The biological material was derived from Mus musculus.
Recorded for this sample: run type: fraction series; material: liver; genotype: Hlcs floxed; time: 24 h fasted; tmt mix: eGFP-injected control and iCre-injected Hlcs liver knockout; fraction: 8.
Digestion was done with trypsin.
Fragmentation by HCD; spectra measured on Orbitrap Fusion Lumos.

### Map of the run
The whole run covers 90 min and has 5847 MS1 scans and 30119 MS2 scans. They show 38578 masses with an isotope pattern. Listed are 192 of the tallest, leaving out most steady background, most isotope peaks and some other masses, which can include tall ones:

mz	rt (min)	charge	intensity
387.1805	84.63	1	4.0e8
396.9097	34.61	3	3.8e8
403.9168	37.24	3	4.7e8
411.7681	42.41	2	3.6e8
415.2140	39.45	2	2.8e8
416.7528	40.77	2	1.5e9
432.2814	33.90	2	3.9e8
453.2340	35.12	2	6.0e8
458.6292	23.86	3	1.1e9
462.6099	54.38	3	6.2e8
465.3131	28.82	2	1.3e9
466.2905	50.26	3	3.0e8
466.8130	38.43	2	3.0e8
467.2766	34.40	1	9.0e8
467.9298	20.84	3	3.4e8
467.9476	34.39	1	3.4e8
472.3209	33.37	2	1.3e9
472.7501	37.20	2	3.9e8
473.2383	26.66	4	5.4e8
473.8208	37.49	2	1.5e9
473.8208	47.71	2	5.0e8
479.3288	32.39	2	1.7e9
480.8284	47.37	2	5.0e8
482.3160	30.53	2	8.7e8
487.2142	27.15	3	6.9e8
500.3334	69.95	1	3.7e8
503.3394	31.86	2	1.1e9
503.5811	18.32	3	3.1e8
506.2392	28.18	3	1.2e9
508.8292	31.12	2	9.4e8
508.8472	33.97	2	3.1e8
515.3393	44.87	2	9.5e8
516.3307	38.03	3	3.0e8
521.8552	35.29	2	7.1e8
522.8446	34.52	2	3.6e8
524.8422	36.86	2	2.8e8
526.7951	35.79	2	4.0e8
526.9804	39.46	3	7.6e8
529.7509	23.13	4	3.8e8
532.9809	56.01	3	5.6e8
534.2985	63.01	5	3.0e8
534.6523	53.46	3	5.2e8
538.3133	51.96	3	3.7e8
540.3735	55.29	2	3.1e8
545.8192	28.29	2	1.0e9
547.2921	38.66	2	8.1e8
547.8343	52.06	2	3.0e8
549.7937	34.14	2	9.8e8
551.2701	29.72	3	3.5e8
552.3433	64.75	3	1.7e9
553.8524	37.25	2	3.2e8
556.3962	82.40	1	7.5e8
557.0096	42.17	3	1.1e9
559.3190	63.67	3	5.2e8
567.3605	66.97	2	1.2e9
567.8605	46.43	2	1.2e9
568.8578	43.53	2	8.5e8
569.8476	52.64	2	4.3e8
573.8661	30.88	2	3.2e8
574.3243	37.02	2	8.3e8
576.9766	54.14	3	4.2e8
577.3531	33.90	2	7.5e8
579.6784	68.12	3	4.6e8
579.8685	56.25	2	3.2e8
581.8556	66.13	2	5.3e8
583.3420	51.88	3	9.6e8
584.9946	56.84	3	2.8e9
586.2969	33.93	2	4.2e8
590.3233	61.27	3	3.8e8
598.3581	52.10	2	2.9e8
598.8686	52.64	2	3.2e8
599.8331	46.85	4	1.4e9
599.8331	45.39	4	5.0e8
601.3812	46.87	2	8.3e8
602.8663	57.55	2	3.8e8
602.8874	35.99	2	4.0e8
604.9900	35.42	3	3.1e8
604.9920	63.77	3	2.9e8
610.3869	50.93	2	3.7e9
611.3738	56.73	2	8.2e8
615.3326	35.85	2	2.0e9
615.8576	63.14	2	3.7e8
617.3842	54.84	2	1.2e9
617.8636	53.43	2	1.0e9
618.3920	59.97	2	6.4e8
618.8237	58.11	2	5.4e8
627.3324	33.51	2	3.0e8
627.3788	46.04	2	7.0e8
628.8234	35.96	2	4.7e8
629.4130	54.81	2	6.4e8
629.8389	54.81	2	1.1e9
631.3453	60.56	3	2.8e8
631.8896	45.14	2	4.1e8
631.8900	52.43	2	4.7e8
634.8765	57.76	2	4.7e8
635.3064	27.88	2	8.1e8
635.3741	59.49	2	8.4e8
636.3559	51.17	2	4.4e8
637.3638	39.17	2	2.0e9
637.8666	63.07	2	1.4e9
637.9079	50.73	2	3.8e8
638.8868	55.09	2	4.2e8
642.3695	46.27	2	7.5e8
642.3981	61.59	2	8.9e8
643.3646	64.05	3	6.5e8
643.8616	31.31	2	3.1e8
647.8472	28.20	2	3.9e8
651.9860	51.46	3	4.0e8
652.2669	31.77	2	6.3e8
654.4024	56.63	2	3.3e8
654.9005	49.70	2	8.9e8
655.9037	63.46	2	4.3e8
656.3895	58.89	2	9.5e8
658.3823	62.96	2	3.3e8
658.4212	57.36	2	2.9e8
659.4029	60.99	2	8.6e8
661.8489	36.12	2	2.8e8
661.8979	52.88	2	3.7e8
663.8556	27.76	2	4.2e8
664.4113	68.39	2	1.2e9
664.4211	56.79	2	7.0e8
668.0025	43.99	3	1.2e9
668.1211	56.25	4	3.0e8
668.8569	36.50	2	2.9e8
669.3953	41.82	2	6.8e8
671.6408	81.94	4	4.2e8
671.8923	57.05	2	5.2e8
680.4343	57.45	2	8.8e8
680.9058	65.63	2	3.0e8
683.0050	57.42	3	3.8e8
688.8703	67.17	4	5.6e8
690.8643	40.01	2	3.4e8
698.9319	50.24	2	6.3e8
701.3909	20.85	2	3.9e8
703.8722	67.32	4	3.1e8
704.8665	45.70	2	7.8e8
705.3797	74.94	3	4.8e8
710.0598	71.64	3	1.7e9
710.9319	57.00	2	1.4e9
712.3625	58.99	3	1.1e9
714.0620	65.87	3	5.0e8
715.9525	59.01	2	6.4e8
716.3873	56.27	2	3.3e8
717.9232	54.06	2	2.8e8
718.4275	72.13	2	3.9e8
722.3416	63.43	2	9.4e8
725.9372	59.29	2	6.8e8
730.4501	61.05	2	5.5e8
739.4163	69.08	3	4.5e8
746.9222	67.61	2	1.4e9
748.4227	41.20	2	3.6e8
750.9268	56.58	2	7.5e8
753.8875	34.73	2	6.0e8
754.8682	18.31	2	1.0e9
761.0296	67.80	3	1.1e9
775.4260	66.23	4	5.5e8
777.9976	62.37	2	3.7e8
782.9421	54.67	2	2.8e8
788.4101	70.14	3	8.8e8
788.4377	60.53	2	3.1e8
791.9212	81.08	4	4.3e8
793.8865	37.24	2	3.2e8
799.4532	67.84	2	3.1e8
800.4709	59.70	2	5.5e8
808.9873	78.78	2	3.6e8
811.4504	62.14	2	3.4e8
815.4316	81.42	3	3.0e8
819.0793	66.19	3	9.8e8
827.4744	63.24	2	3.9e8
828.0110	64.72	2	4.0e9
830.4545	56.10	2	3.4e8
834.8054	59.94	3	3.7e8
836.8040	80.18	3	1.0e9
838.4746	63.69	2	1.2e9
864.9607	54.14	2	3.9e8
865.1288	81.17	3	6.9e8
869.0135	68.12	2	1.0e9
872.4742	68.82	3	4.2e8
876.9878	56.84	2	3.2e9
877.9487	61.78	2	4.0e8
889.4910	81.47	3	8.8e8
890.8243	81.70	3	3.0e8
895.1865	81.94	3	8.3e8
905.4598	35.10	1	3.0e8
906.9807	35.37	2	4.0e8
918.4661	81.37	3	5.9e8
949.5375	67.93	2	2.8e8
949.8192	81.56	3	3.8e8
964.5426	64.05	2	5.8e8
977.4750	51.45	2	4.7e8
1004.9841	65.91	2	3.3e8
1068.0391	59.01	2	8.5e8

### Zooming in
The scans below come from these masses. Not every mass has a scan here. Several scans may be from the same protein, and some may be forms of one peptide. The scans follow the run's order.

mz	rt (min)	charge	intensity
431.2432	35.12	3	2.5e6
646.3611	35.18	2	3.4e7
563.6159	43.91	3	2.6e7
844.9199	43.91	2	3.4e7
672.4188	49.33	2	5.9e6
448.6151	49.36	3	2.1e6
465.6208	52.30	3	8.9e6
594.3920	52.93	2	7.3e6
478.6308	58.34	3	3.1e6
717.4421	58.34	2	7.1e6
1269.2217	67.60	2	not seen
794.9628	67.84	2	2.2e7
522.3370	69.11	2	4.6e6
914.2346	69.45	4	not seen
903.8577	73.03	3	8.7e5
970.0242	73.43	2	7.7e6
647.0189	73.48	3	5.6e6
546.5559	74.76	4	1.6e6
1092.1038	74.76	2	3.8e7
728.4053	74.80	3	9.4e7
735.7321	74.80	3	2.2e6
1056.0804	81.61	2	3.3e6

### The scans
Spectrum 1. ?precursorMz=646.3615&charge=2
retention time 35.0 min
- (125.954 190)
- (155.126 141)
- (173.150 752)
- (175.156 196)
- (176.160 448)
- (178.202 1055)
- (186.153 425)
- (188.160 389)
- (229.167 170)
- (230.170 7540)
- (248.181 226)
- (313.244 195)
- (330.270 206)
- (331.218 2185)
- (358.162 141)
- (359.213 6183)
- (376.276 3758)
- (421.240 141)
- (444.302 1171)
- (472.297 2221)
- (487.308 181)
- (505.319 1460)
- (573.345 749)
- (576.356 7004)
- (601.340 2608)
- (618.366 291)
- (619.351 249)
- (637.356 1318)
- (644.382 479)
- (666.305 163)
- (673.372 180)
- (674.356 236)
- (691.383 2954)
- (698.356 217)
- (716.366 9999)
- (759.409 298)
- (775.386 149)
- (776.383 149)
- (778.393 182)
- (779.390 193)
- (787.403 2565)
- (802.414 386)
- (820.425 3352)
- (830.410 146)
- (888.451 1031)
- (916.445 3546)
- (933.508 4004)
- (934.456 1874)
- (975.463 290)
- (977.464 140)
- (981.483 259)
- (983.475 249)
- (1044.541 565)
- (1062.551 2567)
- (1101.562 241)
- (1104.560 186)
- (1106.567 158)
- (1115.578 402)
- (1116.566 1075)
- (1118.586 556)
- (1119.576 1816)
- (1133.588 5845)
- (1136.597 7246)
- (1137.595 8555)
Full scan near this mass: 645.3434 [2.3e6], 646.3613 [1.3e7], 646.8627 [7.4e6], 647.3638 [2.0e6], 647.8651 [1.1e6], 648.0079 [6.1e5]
Fragment matches: 376.276: y1 | 505.319: y2 | 576.356: y3 | 691.383: y4 | 820.425: y5 | 933.508: y6 | 359.213: b1 | 472.297: b2 | 601.340: b3 | 716.366: b4 | 787.403: b5 | 916.445: b6 | 487.308: y2-H2O | 673.372: y4-H2O | 674.356: y4-NH3 | 802.414: y5-H2O | 698.356: b4-H2O | 331.218: a1 | 444.302: a2 | 573.345: a3 | 759.409: a5 | 888.451: a6 | 637.356: prec-H2O++ | 358.162: internal IED | 230.170: whole tag
Best candidate: (+229.16)-EIEDAEK(+229.16)
Match probability: 0.95
Protein: S-adenosylhomocysteine hydrolase-like protein 1 (Ahcyl1, Q80SW1) (or a close relative)

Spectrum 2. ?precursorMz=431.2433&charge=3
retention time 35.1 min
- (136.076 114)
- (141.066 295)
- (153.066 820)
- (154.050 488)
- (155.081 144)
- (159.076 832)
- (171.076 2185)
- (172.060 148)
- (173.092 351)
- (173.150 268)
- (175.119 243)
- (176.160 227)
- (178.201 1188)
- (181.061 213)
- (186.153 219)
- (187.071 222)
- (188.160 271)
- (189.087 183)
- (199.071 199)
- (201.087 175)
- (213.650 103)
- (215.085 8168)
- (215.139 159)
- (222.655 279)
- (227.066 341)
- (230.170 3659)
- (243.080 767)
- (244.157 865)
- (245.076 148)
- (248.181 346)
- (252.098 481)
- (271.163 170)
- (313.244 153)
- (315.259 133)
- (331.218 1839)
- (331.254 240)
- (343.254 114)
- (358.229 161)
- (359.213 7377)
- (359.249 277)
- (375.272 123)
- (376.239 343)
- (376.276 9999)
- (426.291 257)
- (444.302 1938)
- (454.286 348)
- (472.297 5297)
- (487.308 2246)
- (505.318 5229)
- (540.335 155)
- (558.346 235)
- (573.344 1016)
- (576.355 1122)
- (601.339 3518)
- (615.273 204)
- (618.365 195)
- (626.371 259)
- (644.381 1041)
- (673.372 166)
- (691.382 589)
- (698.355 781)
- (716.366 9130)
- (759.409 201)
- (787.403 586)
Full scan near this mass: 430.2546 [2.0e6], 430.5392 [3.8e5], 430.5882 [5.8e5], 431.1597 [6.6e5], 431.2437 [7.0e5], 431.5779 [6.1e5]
The same neutral mass as scan 1, at another charge and at about the same time. Shared peaks include scan 1's b2, b3, b4, b5, y1, y2, y3 and y4.
Fragment matches: 376.276: y1 | 505.318: y2 | 576.355: y3 | 691.382: y4 | 359.213: b1 | 472.297: b2 | 601.339: b3 | 716.366: b4 | 787.403: b5 | 359.249: y1-NH3 | 487.308: y2-H2O | 244.157: y2-H2O++ | 558.346: y3-H2O | 673.372: y4-H2O | 454.286: b2-H2O | 698.355: b4-H2O | 331.218: a1 | 444.302: a2 | 573.344: a3 | 759.409: a5 | 159.076: internal DA-CO | 173.092: internal AE-CO | 187.071: internal DA | 201.087: internal AE | 227.066: internal ED-H2O | 245.076: internal ED | 230.170: whole tag
Best candidate: (+229.16)-EIEDAEK(+229.16)
Match probability: 0.95
Protein: S-adenosylhomocysteine hydrolase-like protein 1 (Ahcyl1, Q80SW1) (or a close relative)

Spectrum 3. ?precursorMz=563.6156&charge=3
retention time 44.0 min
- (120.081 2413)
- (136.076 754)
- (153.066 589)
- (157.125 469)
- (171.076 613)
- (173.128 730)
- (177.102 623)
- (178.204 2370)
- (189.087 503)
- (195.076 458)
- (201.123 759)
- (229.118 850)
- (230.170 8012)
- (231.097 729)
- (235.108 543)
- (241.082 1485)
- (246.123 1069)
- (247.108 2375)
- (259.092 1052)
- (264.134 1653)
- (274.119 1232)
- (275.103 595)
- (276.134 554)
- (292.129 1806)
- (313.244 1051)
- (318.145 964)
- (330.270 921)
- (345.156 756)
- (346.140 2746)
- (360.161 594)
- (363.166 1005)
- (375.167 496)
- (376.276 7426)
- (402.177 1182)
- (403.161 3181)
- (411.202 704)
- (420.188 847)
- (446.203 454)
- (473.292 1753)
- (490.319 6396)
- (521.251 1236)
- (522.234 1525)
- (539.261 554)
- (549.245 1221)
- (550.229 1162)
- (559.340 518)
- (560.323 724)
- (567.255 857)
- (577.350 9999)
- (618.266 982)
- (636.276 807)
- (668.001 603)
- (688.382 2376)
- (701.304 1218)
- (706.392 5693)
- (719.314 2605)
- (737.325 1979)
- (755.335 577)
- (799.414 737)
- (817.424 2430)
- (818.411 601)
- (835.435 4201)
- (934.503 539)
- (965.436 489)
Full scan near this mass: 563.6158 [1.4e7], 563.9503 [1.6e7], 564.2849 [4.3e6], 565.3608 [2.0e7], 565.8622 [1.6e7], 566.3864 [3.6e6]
Fragment matches: 376.276: y1 | 490.319: y2 | 577.350: y3 | 706.392: y4 | 835.435: y5 | 934.503: y6 | 292.129: b2 | 363.166: b3 | 420.188: b4 | 567.255: b5 | 755.335: b7 | 473.292: y2-NH3 | 559.340: y3-H2O | 560.323: y3-NH3 | 688.382: y4-H2O | 817.424: y5-H2O | 818.411: y5-NH3 | 274.119: b2-H2O | 275.103: b2-NH3 | 345.156: b3-H2O | 346.140: b3-NH3 | 402.177: b4-H2O | 403.161: b4-NH3 | 549.245: b5-H2O | 550.229: b5-NH3 | 636.276: b6-H2O | 737.325: b7-H2O | 965.436: b9-H2O | 264.134: a2 | 539.261: a5 | 171.076: internal ST-H2O | 173.128: internal TV-CO | 189.087: internal ST | 201.123: internal TV | 229.118: internal VE | 231.097: internal EE-CO | 235.108: internal YA | 241.082: internal EE-H2O | 259.092: internal EE | 276.134: internal AGF | 120.081: F immonium | 136.076: Y immonium | 230.170: whole tag
Best candidate: QYAGFSTVEESNK(+229.16)
Match probability: 0.99
Protein: Methylmalonyl-CoA mutase, mitochondrial (Mmut, P16332)

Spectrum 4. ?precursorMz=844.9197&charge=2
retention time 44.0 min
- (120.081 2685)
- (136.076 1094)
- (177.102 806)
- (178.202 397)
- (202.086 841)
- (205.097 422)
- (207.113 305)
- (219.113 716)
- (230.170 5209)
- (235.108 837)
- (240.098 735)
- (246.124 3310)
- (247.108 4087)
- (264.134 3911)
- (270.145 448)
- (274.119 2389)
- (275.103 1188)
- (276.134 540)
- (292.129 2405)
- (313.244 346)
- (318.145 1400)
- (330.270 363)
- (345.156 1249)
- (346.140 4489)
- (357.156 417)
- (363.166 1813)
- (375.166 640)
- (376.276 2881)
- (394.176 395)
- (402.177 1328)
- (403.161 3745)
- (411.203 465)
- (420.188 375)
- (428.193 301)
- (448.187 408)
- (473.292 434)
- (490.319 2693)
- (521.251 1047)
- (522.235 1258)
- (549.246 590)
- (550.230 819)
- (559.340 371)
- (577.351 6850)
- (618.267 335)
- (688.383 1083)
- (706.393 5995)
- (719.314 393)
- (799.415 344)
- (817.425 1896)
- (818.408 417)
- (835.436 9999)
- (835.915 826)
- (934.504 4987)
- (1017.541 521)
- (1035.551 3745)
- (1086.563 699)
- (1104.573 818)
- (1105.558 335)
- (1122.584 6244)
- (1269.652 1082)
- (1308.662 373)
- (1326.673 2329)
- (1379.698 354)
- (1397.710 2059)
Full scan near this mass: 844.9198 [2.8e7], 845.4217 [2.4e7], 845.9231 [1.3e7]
The same neutral mass as scan 3, at another charge and at about the same time. Recurring here: scan 3's b3, b4, y1, y2, y3, y4, y5 and y6.
Fragment matches: 376.276: y1 | 490.319: y2 | 577.351: y3 | 706.393: y4 | 835.436: y5 | 934.504: y6 | 1035.551: y7 | 1122.584: y8 | 1269.652: y9 | 1326.673: y10 | 1397.710: y11 | 292.129: b2 | 363.166: b3 | 420.188: b4 | 473.292: y2-NH3 | 559.340: y3-H2O | 688.383: y4-H2O | 817.425: y5-H2O | 818.408: y5-NH3 | 1017.541: y7-H2O | 1104.573: y8-H2O | 1105.558: y8-NH3 | 1308.662: y10-H2O | 1379.698: y11-H2O | 274.119: b2-H2O | 275.103: b2-NH3 | 345.156: b3-H2O | 346.140: b3-NH3 | 402.177: b4-H2O | 403.161: b4-NH3 | 549.246: b5-H2O | 550.230: b5-NH3 | 264.134: a2 | 835.915: prec-H2O++ | 177.102: internal GF-CO | 205.097: internal GF | 207.113: internal YA-CO | 235.108: internal YA | 276.134: internal AGF | 120.081: F immonium | 136.076: Y immonium | 230.170: whole tag
Best candidate: QYAGFSTVEESNK(+229.16)
Match probability: 0.99
Protein: Methylmalonyl-CoA mutase, mitochondrial (Mmut, P16332)

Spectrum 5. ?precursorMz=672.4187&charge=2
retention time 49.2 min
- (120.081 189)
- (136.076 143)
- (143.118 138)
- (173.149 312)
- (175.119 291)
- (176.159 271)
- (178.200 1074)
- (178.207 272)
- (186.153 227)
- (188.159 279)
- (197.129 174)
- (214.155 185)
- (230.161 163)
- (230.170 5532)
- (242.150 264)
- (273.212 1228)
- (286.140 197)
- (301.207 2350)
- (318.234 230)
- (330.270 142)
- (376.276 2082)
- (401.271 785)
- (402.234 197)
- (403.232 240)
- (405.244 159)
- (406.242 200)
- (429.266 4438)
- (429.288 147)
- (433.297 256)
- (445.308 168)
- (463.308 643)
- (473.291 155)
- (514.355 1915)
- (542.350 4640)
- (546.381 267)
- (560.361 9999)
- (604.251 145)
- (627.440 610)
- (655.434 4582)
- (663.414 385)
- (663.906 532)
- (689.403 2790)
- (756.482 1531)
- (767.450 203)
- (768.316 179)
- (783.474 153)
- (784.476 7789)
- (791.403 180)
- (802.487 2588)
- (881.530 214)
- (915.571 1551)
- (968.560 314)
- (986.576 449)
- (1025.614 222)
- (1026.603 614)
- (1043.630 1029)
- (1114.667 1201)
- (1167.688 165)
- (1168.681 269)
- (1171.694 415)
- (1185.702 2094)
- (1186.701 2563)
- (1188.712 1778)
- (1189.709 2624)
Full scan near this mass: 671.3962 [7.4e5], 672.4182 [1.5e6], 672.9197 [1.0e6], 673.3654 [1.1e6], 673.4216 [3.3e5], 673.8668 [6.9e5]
Fragment matches: 376.276: y1 | 463.308: y2 | 560.361: y3 | 689.403: y4 | 802.487: y5 | 915.571: y6 | 1043.630: y7 | 301.207: b1 | 429.266: b2 | 542.350: b3 | 655.434: b4 | 784.476: b5 | 881.530: b6 | 968.560: b7 | 1025.614: y7-H2O | 1026.603: y7-NH3 | 767.450: b5-NH3 | 273.212: a1 | 401.271: a2 | 514.355: a3 | 627.440: a4 | 756.482: a5 | 663.414: prec-H2O++ | 663.906: prec-NH3++ | 214.155: internal QL-CO | 242.150: internal QL | 230.170: whole tag
Best candidate: (+229.16)-AQLLEPSK(+229.16)
Match probability: 0.99
Protein: Developmentally-regulated GTP-binding protein 2 (Drg2, Q9QXB9)

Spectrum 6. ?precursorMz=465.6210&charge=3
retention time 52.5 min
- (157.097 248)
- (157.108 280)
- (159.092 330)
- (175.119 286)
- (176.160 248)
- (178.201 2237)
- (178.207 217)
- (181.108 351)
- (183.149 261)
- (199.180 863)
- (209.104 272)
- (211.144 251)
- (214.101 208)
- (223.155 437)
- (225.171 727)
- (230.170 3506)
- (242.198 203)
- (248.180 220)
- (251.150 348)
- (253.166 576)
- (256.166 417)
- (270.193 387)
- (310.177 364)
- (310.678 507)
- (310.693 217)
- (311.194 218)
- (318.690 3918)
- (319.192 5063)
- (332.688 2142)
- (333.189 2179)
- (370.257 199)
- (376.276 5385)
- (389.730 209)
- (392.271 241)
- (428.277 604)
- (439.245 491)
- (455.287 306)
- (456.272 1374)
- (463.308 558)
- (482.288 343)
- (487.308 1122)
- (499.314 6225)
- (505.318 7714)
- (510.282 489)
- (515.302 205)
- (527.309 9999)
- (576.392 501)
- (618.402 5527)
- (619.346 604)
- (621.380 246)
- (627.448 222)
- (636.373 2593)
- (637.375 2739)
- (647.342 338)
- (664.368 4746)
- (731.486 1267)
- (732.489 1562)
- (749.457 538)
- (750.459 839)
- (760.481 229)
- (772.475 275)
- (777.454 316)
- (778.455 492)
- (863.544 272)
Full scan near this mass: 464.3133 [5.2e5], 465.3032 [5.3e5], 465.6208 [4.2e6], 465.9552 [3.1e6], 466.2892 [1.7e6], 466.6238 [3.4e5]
Fragment matches: 376.276: y1 | 505.318: y2 | 253.166: y2++ | 618.402: y3 | 731.486: y4 | 270.193: b2 | 456.272: b3 | 527.309: b4 | 664.368: b5 | 332.688: b5++ | 777.454: b6 | 487.308: y2-H2O | 439.245: b3-NH3 | 510.282: b4-NH3 | 647.342: b5-NH3 | 242.198: a2 | 428.277: a3 | 499.314: a4 | 636.373: a5 | 749.457: a6 | 181.108: internal AH-CO | 209.104: internal AH | 223.155: internal HL-CO | 251.150: internal HL | 159.092: W immonium | 230.170: whole tag
Best candidate: RLWAHLIEK(+229.16)
Match probability: 0.99
Protein: Methylmalonyl-CoA mutase, mitochondrial (Mmut, P16332)

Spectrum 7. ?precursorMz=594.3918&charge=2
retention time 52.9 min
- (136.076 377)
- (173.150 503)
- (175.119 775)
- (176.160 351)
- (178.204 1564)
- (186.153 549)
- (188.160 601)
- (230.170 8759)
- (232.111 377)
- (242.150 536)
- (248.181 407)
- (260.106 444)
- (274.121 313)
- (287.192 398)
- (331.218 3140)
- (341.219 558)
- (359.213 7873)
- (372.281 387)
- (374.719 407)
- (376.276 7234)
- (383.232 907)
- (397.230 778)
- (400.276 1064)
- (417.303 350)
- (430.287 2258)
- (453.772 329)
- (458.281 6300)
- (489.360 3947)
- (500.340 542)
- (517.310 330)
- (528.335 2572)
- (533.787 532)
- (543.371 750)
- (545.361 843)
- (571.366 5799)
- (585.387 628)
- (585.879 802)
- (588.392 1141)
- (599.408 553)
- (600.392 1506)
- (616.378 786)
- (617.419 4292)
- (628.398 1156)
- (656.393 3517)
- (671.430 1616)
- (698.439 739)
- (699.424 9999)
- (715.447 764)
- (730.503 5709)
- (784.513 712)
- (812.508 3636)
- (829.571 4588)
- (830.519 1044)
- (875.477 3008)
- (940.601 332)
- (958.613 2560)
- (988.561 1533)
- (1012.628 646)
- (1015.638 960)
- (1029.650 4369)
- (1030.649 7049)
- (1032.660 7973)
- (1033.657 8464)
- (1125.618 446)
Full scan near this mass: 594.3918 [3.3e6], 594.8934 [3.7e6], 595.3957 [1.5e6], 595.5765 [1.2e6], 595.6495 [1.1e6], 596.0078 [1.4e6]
Fragment matches: 376.276: y1 | 489.360: y2 | 617.419: y4 | 730.503: y5 | 829.571: y6 | 359.213: b1 | 458.281: b2 | 571.366: b3 | 699.424: b5 | 812.508: b6 | 599.408: y4-H2O | 600.392: y4-NH3 | 331.218: a1 | 430.287: a2 | 543.371: a3 | 671.430: a5 | 784.513: a6 | 585.387: prec-H2O++ | 585.879: prec-NH3++ | 242.150: internal IGA | 341.219: internal VIGA | 230.170: whole tag
Best candidate: (+229.16)-EVIGALK(+229.16)
Match probability: 0.50
Next best: (+229.16)-EVLGALK(+229.16), 0.50
Protein: Olfactory receptor (Or10p1, Q8VGJ1)

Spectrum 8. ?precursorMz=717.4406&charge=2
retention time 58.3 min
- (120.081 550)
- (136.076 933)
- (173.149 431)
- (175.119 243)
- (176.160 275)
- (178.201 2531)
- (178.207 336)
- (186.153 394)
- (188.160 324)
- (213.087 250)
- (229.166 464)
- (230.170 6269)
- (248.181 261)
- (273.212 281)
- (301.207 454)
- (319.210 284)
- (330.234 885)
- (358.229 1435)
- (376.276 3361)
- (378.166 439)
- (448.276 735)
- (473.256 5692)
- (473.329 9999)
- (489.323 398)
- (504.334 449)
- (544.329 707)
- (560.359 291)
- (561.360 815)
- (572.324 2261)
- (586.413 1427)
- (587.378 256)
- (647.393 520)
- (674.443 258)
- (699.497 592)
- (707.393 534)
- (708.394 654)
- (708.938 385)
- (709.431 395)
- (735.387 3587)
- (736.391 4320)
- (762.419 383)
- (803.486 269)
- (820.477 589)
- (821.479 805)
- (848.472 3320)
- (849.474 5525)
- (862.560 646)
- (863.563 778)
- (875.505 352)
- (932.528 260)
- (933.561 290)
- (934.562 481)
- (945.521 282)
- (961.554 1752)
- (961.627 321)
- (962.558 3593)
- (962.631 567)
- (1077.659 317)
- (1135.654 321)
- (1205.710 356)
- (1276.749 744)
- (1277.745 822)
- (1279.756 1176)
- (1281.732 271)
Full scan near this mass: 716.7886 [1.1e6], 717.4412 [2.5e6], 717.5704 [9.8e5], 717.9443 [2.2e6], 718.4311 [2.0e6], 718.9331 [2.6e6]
Fragment matches: 376.276: y1 | 473.329: y2 | 586.413: y3 | 699.497: y4 | 862.560: y5 | 961.627: y6 | 358.229: b1 | 473.256: b2 | 572.324: b3 | 735.387: b4 | 848.472: b5 | 961.554: b6 | 330.234: a1 | 544.329: a3 | 707.393: a4 | 820.477: a5 | 933.561: a6 | 378.166: internal DVY | 136.076: Y immonium | 230.170: whole tag
Best candidate: (+229.16)-QDVYLLPK(+229.16)
Match probability: 0.99
Protein: S-adenosylhomocysteine hydrolase-like protein 1 (Ahcyl1, Q80SW1) (or a close relative)

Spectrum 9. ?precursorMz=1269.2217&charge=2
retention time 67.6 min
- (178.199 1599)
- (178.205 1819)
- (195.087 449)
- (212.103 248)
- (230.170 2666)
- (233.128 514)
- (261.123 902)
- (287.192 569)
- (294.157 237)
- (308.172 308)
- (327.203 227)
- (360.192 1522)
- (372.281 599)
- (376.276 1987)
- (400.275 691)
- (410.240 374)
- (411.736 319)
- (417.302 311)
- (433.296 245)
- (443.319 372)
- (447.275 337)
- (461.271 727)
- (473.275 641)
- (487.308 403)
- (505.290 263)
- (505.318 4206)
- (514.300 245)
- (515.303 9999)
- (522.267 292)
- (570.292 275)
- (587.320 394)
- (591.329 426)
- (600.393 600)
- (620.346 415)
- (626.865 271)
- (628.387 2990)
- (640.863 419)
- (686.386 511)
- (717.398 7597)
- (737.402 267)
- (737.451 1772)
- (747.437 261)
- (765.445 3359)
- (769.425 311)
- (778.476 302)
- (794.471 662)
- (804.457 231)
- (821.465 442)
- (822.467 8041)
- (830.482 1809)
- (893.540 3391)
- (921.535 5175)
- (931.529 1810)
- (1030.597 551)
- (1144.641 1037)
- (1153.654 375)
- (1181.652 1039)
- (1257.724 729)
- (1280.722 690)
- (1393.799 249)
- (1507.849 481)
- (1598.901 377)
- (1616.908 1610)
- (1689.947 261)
Fragment matches: 376.276: y1 | 505.318: y2 | 620.346: y3 | 717.398: y4 | 830.482: y5 | 931.529: y6 | 1030.597: y7 | 1144.641: y8 | 1257.724: y9 | 1616.908: y12 | 287.192: b1 | 400.275: b2 | 515.303: b3 | 628.387: b4 | 765.445: b5 | 822.467: b6 | 921.535: b7 | 1181.652: b9 | 591.329: b9++ | 1280.722: b10 | 640.863: b10++ | 1393.799: b11 | 1507.849: b12 | 1598.901: y12-H2O | 747.437: b5-H2O | 804.457: b6-H2O | 1689.947: b14-H2O | 372.281: a2 | 487.308: a3 | 600.393: a4 | 737.451: a5 | 794.471: a6 | 893.540: a7 | 1153.654: a9 | 195.087: internal HG | 233.128: internal PY-CO | 261.123: internal PY | 294.157: internal HGV | 308.172: internal IHG | 327.203: internal VIN | 360.192: internal VPY | 473.275: internal PYVI | 587.320: internal PYVIN | 686.386: internal PYVINV | 230.170: whole tag
Best candidate: (+229.16)-GIDIHGVPYVINVTLPDEK(+229.16)
Match probability: 0.99
Protein: ATP-dependent RNA helicase DDX1 (Ddx1, Q91VR5)

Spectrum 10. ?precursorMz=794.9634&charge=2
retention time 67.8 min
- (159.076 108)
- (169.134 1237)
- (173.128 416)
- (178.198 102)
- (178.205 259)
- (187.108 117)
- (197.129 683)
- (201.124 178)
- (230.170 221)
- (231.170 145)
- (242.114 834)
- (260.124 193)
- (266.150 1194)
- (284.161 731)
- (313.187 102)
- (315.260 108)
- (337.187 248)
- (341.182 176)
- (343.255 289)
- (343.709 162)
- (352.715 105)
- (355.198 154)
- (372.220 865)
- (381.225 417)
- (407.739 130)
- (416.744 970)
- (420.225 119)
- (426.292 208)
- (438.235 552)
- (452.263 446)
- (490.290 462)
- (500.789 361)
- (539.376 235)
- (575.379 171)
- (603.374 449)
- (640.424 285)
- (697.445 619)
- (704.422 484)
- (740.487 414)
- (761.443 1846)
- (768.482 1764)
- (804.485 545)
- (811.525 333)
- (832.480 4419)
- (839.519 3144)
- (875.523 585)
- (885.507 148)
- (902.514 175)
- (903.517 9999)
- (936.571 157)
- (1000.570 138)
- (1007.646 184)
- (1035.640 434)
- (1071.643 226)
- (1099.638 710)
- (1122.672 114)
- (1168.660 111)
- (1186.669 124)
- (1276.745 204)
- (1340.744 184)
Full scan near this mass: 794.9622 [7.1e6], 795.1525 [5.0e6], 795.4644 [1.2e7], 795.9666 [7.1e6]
Fragment matches: 231.170: y2 | 885.507: y10 | 343.255: b1 | 490.290: b2 | 603.374: b3 | 704.422: b4 | 761.443: b5 | 832.480: b6 | 903.517: b7 | 1000.570: b8 | 1099.638: b9 | 1186.669: b10 | 426.292: b2-CH4SO | 539.376: b3-CH4SO | 640.424: b4-CH4SO | 697.445: b5-CH4SO | 768.482: b6-CH4SO | 839.519: b7-CH4SO | 936.571: b8-CH4SO | 1035.640: b9-CH4SO | 1122.672: b10-CH4SO | 1168.660: b10-H2O | 1340.744: b12-H2O | 315.260: a1 | 575.379: a3 | 804.485: a6 | 875.523: a7 | 1071.643: a9 | 159.076: internal TG | 169.134: internal PV-CO | 173.128: internal TV-CO | 187.108: internal VS | 197.129: internal PV | 201.124: internal TV | 242.114: internal SAT-H2O | 260.124: internal SAT | 266.150: internal PVS-H2O | 284.161: internal PVS | 355.198: internal APVS | 230.170: whole tag
Best candidate: (+229.16)-LM(+15.99)ITGAAPVSATVL
Match probability: 0.99
Protein: Long-chain-fatty-acid--CoA ligase 1 (Acsl1, P41216)

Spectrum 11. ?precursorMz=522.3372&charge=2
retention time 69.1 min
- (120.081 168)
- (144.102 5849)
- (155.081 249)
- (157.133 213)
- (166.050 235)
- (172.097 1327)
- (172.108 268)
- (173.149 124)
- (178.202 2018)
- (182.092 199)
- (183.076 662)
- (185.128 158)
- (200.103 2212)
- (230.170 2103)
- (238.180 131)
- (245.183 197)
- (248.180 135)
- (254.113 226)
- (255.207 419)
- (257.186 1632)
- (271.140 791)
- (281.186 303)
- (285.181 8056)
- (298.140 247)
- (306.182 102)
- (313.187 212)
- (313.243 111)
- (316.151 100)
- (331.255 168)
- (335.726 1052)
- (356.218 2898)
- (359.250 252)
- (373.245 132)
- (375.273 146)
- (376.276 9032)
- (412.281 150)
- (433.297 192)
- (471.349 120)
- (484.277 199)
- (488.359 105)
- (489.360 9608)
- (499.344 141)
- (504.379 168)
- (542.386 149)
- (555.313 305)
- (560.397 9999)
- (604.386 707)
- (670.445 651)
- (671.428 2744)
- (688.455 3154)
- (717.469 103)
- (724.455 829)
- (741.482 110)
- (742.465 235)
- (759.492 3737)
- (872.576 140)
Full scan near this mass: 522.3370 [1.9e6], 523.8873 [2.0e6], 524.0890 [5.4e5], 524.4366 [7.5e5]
Fragment matches: 376.276: y1 | 489.360: y2 | 560.397: y3 | 688.455: y4 | 356.218: b3 | 484.277: b4 | 555.313: b5 | 359.250: y1-NH3 | 471.349: y2-H2O | 542.386: y3-H2O | 670.445: y4-H2O | 671.428: y4-NH3 | 157.133: internal AL-CO | 172.108: internal QA-CO | 185.128: internal AL | 200.103: internal QA | 313.187: internal QAL | 230.170: whole tag
Best candidate: LLEQALK(+229.16)
Match probability: 0.90
Protein: DnaJ homolog subfamily C member 2 (Dnajc2, P54103)

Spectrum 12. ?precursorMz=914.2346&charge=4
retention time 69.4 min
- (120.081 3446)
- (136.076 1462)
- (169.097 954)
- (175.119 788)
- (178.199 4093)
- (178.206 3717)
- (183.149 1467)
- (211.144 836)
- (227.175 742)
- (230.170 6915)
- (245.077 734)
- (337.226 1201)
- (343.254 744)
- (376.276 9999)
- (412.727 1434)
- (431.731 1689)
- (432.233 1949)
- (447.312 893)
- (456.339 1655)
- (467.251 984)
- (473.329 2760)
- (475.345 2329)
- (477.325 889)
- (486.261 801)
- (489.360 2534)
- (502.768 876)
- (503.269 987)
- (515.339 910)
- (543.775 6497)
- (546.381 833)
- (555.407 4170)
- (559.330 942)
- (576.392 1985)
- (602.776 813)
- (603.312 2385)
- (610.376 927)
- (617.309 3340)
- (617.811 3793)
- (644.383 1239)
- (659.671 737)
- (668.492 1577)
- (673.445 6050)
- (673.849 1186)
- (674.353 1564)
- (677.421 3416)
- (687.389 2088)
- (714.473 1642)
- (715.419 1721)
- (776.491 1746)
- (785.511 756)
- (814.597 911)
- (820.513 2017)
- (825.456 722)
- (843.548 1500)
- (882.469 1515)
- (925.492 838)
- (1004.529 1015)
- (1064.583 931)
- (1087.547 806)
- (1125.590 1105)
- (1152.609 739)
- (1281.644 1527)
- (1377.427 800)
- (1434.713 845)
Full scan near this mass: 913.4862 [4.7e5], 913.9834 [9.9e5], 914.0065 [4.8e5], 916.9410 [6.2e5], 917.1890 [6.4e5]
Fragment matches: 376.276: y1 | 475.345: y2 | 576.392: y3 | 673.445: y4 | 337.226: y4++ | 843.548: y6 | 515.339: b3 | 644.383: b4 | 715.419: b5 | 1004.529: b8 | 120.081: F immonium | 230.170: whole tag
Best candidate: (+229.16)-TAIEAM(+15.99)AAVFGGTQSLHTNSFDEALGLPTVK(+229.16) with an M+3 precursor
Match probability: 0.70
Next best: (+229.16)-TAIEAM(+15.99)AAVFGGTQSLHTN(+0.98)SFDEALGLPTVK(+229.16) with an M+2 precursor, 0.15; none of these, 0.15
Protein: Methylmalonyl-CoA mutase, mitochondrial (Mmut, P16332)

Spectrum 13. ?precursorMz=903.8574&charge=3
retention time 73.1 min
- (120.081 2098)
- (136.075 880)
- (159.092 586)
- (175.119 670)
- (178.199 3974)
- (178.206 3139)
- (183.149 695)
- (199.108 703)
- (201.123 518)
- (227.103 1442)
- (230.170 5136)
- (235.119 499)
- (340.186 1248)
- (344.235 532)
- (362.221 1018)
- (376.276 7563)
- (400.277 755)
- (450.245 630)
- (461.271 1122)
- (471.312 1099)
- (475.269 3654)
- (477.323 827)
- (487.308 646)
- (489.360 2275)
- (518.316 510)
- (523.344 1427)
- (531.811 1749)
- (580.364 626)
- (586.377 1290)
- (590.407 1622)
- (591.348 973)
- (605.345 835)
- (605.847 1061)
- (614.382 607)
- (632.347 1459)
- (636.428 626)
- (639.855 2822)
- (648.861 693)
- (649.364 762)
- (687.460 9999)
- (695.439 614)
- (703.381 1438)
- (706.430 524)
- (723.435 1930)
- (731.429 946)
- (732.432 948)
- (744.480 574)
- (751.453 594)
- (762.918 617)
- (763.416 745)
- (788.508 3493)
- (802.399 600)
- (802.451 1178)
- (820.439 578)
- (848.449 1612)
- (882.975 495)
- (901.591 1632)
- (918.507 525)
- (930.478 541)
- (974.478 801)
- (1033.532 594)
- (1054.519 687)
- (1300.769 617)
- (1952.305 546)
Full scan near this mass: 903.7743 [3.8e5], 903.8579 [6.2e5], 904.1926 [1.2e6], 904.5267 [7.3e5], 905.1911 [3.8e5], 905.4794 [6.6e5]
Fragment matches: none made
Best candidate: no peptide assigned

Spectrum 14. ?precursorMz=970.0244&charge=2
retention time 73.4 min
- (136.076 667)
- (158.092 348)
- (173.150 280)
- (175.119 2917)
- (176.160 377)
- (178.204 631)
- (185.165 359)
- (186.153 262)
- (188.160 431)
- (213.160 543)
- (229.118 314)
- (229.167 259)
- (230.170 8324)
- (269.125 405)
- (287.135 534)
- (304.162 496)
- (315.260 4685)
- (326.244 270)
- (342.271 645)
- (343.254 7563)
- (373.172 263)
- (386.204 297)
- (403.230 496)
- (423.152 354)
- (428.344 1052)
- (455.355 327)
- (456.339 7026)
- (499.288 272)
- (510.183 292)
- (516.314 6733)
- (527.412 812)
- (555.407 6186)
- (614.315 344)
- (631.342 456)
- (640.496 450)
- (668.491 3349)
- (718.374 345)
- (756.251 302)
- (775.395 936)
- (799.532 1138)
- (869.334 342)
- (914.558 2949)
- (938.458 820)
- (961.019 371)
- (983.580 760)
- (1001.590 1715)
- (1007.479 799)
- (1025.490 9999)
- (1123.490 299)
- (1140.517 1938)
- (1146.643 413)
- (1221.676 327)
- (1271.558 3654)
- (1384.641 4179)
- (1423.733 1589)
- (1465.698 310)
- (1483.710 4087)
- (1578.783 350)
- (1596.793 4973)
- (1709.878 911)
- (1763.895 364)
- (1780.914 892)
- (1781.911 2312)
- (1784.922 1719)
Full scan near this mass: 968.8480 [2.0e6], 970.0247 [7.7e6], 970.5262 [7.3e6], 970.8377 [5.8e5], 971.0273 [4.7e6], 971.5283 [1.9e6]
Fragment matches: 175.119: y1 | 304.162: y2 | 403.230: y3 | 516.314: y4 | 631.342: y5 | 718.374: y6 | 775.395: y7 | 938.458: y8 | 1025.490: y9 | 1140.517: y10 | 1271.558: y11 | 1384.641: y12 | 1483.710: y13 | 1596.793: y14 | 343.254: b1 | 456.339: b2 | 555.407: b3 | 668.491: b4 | 799.532: b5 | 914.558: b6 | 1001.590: b7 | 1221.676: b9 | 1423.733: b11 | 158.092: y1-NH3 | 287.135: y2-NH3 | 386.204: y3-NH3 | 499.288: y4-NH3 | 614.315: y5-NH3 | 1007.479: y9-H2O | 1123.490: y10-NH3 | 1465.698: y13-H2O | 1578.783: y14-H2O | 983.580: b7-H2O | 1146.643: b8-H2O | 315.260: a1 | 428.344: a2 | 527.412: a3 | 640.496: a4 | 961.019: prec-H2O++ | 185.165: internal IV-CO | 213.160: internal IV | 229.118: internal DL | 326.244: internal IVI | 373.172: internal GSDL | 423.152: internal DSYG | 136.076: Y immonium | 230.170: whole tag
Best candidate: (+229.16)-IIVIMDSYGSDLVER
Match probability: 0.99
Protein: Long-chain-fatty-acid--CoA ligase 1 (Acsl1, P41216)

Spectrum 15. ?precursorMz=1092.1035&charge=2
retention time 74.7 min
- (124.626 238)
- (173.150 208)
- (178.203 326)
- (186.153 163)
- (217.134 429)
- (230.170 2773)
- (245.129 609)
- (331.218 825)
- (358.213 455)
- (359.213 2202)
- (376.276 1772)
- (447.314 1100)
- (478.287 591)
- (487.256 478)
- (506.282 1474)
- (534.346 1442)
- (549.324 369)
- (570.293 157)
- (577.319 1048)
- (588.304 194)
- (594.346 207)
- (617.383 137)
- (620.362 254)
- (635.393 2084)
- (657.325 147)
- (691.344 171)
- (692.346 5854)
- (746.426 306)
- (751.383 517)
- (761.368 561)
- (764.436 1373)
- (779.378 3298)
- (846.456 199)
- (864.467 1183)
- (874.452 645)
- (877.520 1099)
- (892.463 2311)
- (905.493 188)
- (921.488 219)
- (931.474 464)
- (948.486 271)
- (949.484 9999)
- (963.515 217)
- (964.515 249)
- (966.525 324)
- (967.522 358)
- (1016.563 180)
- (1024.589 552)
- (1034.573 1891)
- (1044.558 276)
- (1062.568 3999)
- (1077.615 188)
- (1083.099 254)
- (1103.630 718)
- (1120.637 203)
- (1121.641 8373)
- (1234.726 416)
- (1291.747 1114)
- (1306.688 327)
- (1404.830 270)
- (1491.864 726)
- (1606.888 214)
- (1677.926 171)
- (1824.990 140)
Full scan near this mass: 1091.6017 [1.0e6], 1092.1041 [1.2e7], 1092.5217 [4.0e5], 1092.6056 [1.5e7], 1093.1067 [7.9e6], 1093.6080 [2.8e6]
Fragment matches: 376.276: y1 | 447.314: y2 | 534.346: y3 | 635.393: y4 | 764.436: y5 | 877.520: y6 | 1024.589: y7 | 1121.641: y8 | 1234.726: y9 | 1291.747: y10 | 1404.830: y11 | 1491.864: y12 | 1606.888: y13 | 1677.926: y14 | 1824.990: y15 | 359.213: b1 | 506.282: b2 | 577.319: b3 | 692.346: b4 | 779.378: b5 | 892.463: b6 | 949.484: b7 | 1062.568: b8 | 1306.688: b10 | 617.383: y4-H2O | 1103.630: y8-H2O | 761.368: b5-H2O | 874.452: b6-H2O | 931.474: b7-H2O | 1044.558: b8-H2O | 331.218: a1 | 478.287: a2 | 549.324: a3 | 751.383: a5 | 864.467: a6 | 921.488: a7 | 1034.573: a8 | 1083.099: prec-H2O++ | 217.134: internal PF-CO | 245.129: internal PF | 358.213: internal IPF | 487.256: internal PFLE | 588.304: internal PFLET | 230.170: whole tag
Best candidate: (+229.16)-EFADSLGIPFLETSAK(+229.16)
Match probability: 0.99
Protein: Ras-related protein Rab-1A (Rab1a, P62821)

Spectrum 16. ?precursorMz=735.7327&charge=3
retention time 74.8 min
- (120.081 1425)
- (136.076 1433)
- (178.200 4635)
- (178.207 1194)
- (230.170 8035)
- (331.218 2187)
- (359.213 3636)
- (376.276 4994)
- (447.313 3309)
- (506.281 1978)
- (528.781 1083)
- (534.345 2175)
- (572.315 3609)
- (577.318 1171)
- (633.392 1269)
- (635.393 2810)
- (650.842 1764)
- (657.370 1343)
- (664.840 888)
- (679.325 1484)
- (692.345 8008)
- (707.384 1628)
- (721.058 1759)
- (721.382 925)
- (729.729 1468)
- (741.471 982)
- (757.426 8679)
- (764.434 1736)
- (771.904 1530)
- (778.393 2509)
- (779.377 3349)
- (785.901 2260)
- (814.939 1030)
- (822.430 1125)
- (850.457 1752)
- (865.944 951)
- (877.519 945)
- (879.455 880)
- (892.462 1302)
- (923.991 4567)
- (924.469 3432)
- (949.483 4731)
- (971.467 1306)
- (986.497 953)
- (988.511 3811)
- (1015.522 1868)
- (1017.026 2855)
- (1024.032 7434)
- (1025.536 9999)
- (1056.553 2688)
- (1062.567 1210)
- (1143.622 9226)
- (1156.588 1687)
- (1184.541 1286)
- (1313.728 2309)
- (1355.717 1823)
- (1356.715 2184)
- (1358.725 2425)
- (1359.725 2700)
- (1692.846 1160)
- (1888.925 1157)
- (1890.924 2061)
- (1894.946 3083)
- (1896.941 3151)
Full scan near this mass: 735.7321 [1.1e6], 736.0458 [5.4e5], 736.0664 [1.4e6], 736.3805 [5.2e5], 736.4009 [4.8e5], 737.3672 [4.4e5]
Fragment matches: none made
Best candidate: not identified

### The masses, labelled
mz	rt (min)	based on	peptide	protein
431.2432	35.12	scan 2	(+229.16)-EIEDAEK(+229.16)	Ahcyl1 (or a close relative)
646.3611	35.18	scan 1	(+229.16)-EIEDAEK(+229.16)	Ahcyl1 (or a close relative)
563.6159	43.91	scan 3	QYAGFSTVEESNK(+229.16)	Mmut
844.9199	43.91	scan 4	QYAGFSTVEESNK(+229.16)	Mmut
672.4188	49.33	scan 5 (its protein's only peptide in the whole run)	(+229.16)-AQLLEPSK(+229.16)	Drg2 (rests on one peptide)
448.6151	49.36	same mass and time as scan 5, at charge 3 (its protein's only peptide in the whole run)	(+229.16)-AQLLEPSK(+229.16)	Drg2 (rests on one peptide)
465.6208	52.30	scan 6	RLWAHLIEK(+229.16)	Mmut
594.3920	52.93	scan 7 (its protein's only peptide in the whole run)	(+229.16)-EVIGALK(+229.16) (I or L uncertain)	Or10p1 (rests on one peptide)
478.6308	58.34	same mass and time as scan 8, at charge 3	(+229.16)-QDVYLLPK(+229.16)	Ahcyl1 (or a close relative)
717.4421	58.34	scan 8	(+229.16)-QDVYLLPK(+229.16)	Ahcyl1 (or a close relative)
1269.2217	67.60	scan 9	(+229.16)-GIDIHGVPYVINVTLPDEK(+229.16)	Ddx1
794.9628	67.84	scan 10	(+229.16)-LM(+15.99)ITGAAPVSATVL	Acsl1
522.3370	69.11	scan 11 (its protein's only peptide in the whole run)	LLEQALK(+229.16)	Dnajc2 (rests on one peptide)
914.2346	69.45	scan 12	(+229.16)-TAIEAM(+15.99)AAVFGGTQSLHTNSFDEALGLPTVK(+229.16) with an M+3 precursor (uncertain)	Mmut
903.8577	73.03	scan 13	unknown	-
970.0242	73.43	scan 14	(+229.16)-IIVIMDSYGSDLVER	Acsl1
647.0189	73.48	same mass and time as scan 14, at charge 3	(+229.16)-IIVIMDSYGSDLVER	Acsl1
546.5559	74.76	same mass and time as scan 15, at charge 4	(+229.16)-EFADSLGIPFLETSAK(+229.16)	Rab1a
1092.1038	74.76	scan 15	(+229.16)-EFADSLGIPFLETSAK(+229.16)	Rab1a
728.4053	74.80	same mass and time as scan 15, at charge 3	(+229.16)-EFADSLGIPFLETSAK(+229.16)	Rab1a
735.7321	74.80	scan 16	unknown	-
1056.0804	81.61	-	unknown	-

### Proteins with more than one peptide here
- Scans 1, 2 and 8: 2 peptides of S-adenosylhomocysteine hydrolase-like protein 1 (Ahcyl1, Q80SW1). These scans cover residues 21-27 and 479-486 of its 530 residues. Each could also come from a close relative.
- Scans 3, 4, 6 and 12: 3 peptides of Methylmalonyl-CoA mutase, mitochondrial (Mmut, P16332). These scans cover residues 107-119, 325-333 and 368-398 of its 748 residues.
- Scans 10 and 14: 2 peptides of Long-chain-fatty-acid--CoA ligase 1 (Acsl1, P41216). These scans cover residues 224-238 and 431-444 of its 699 residues.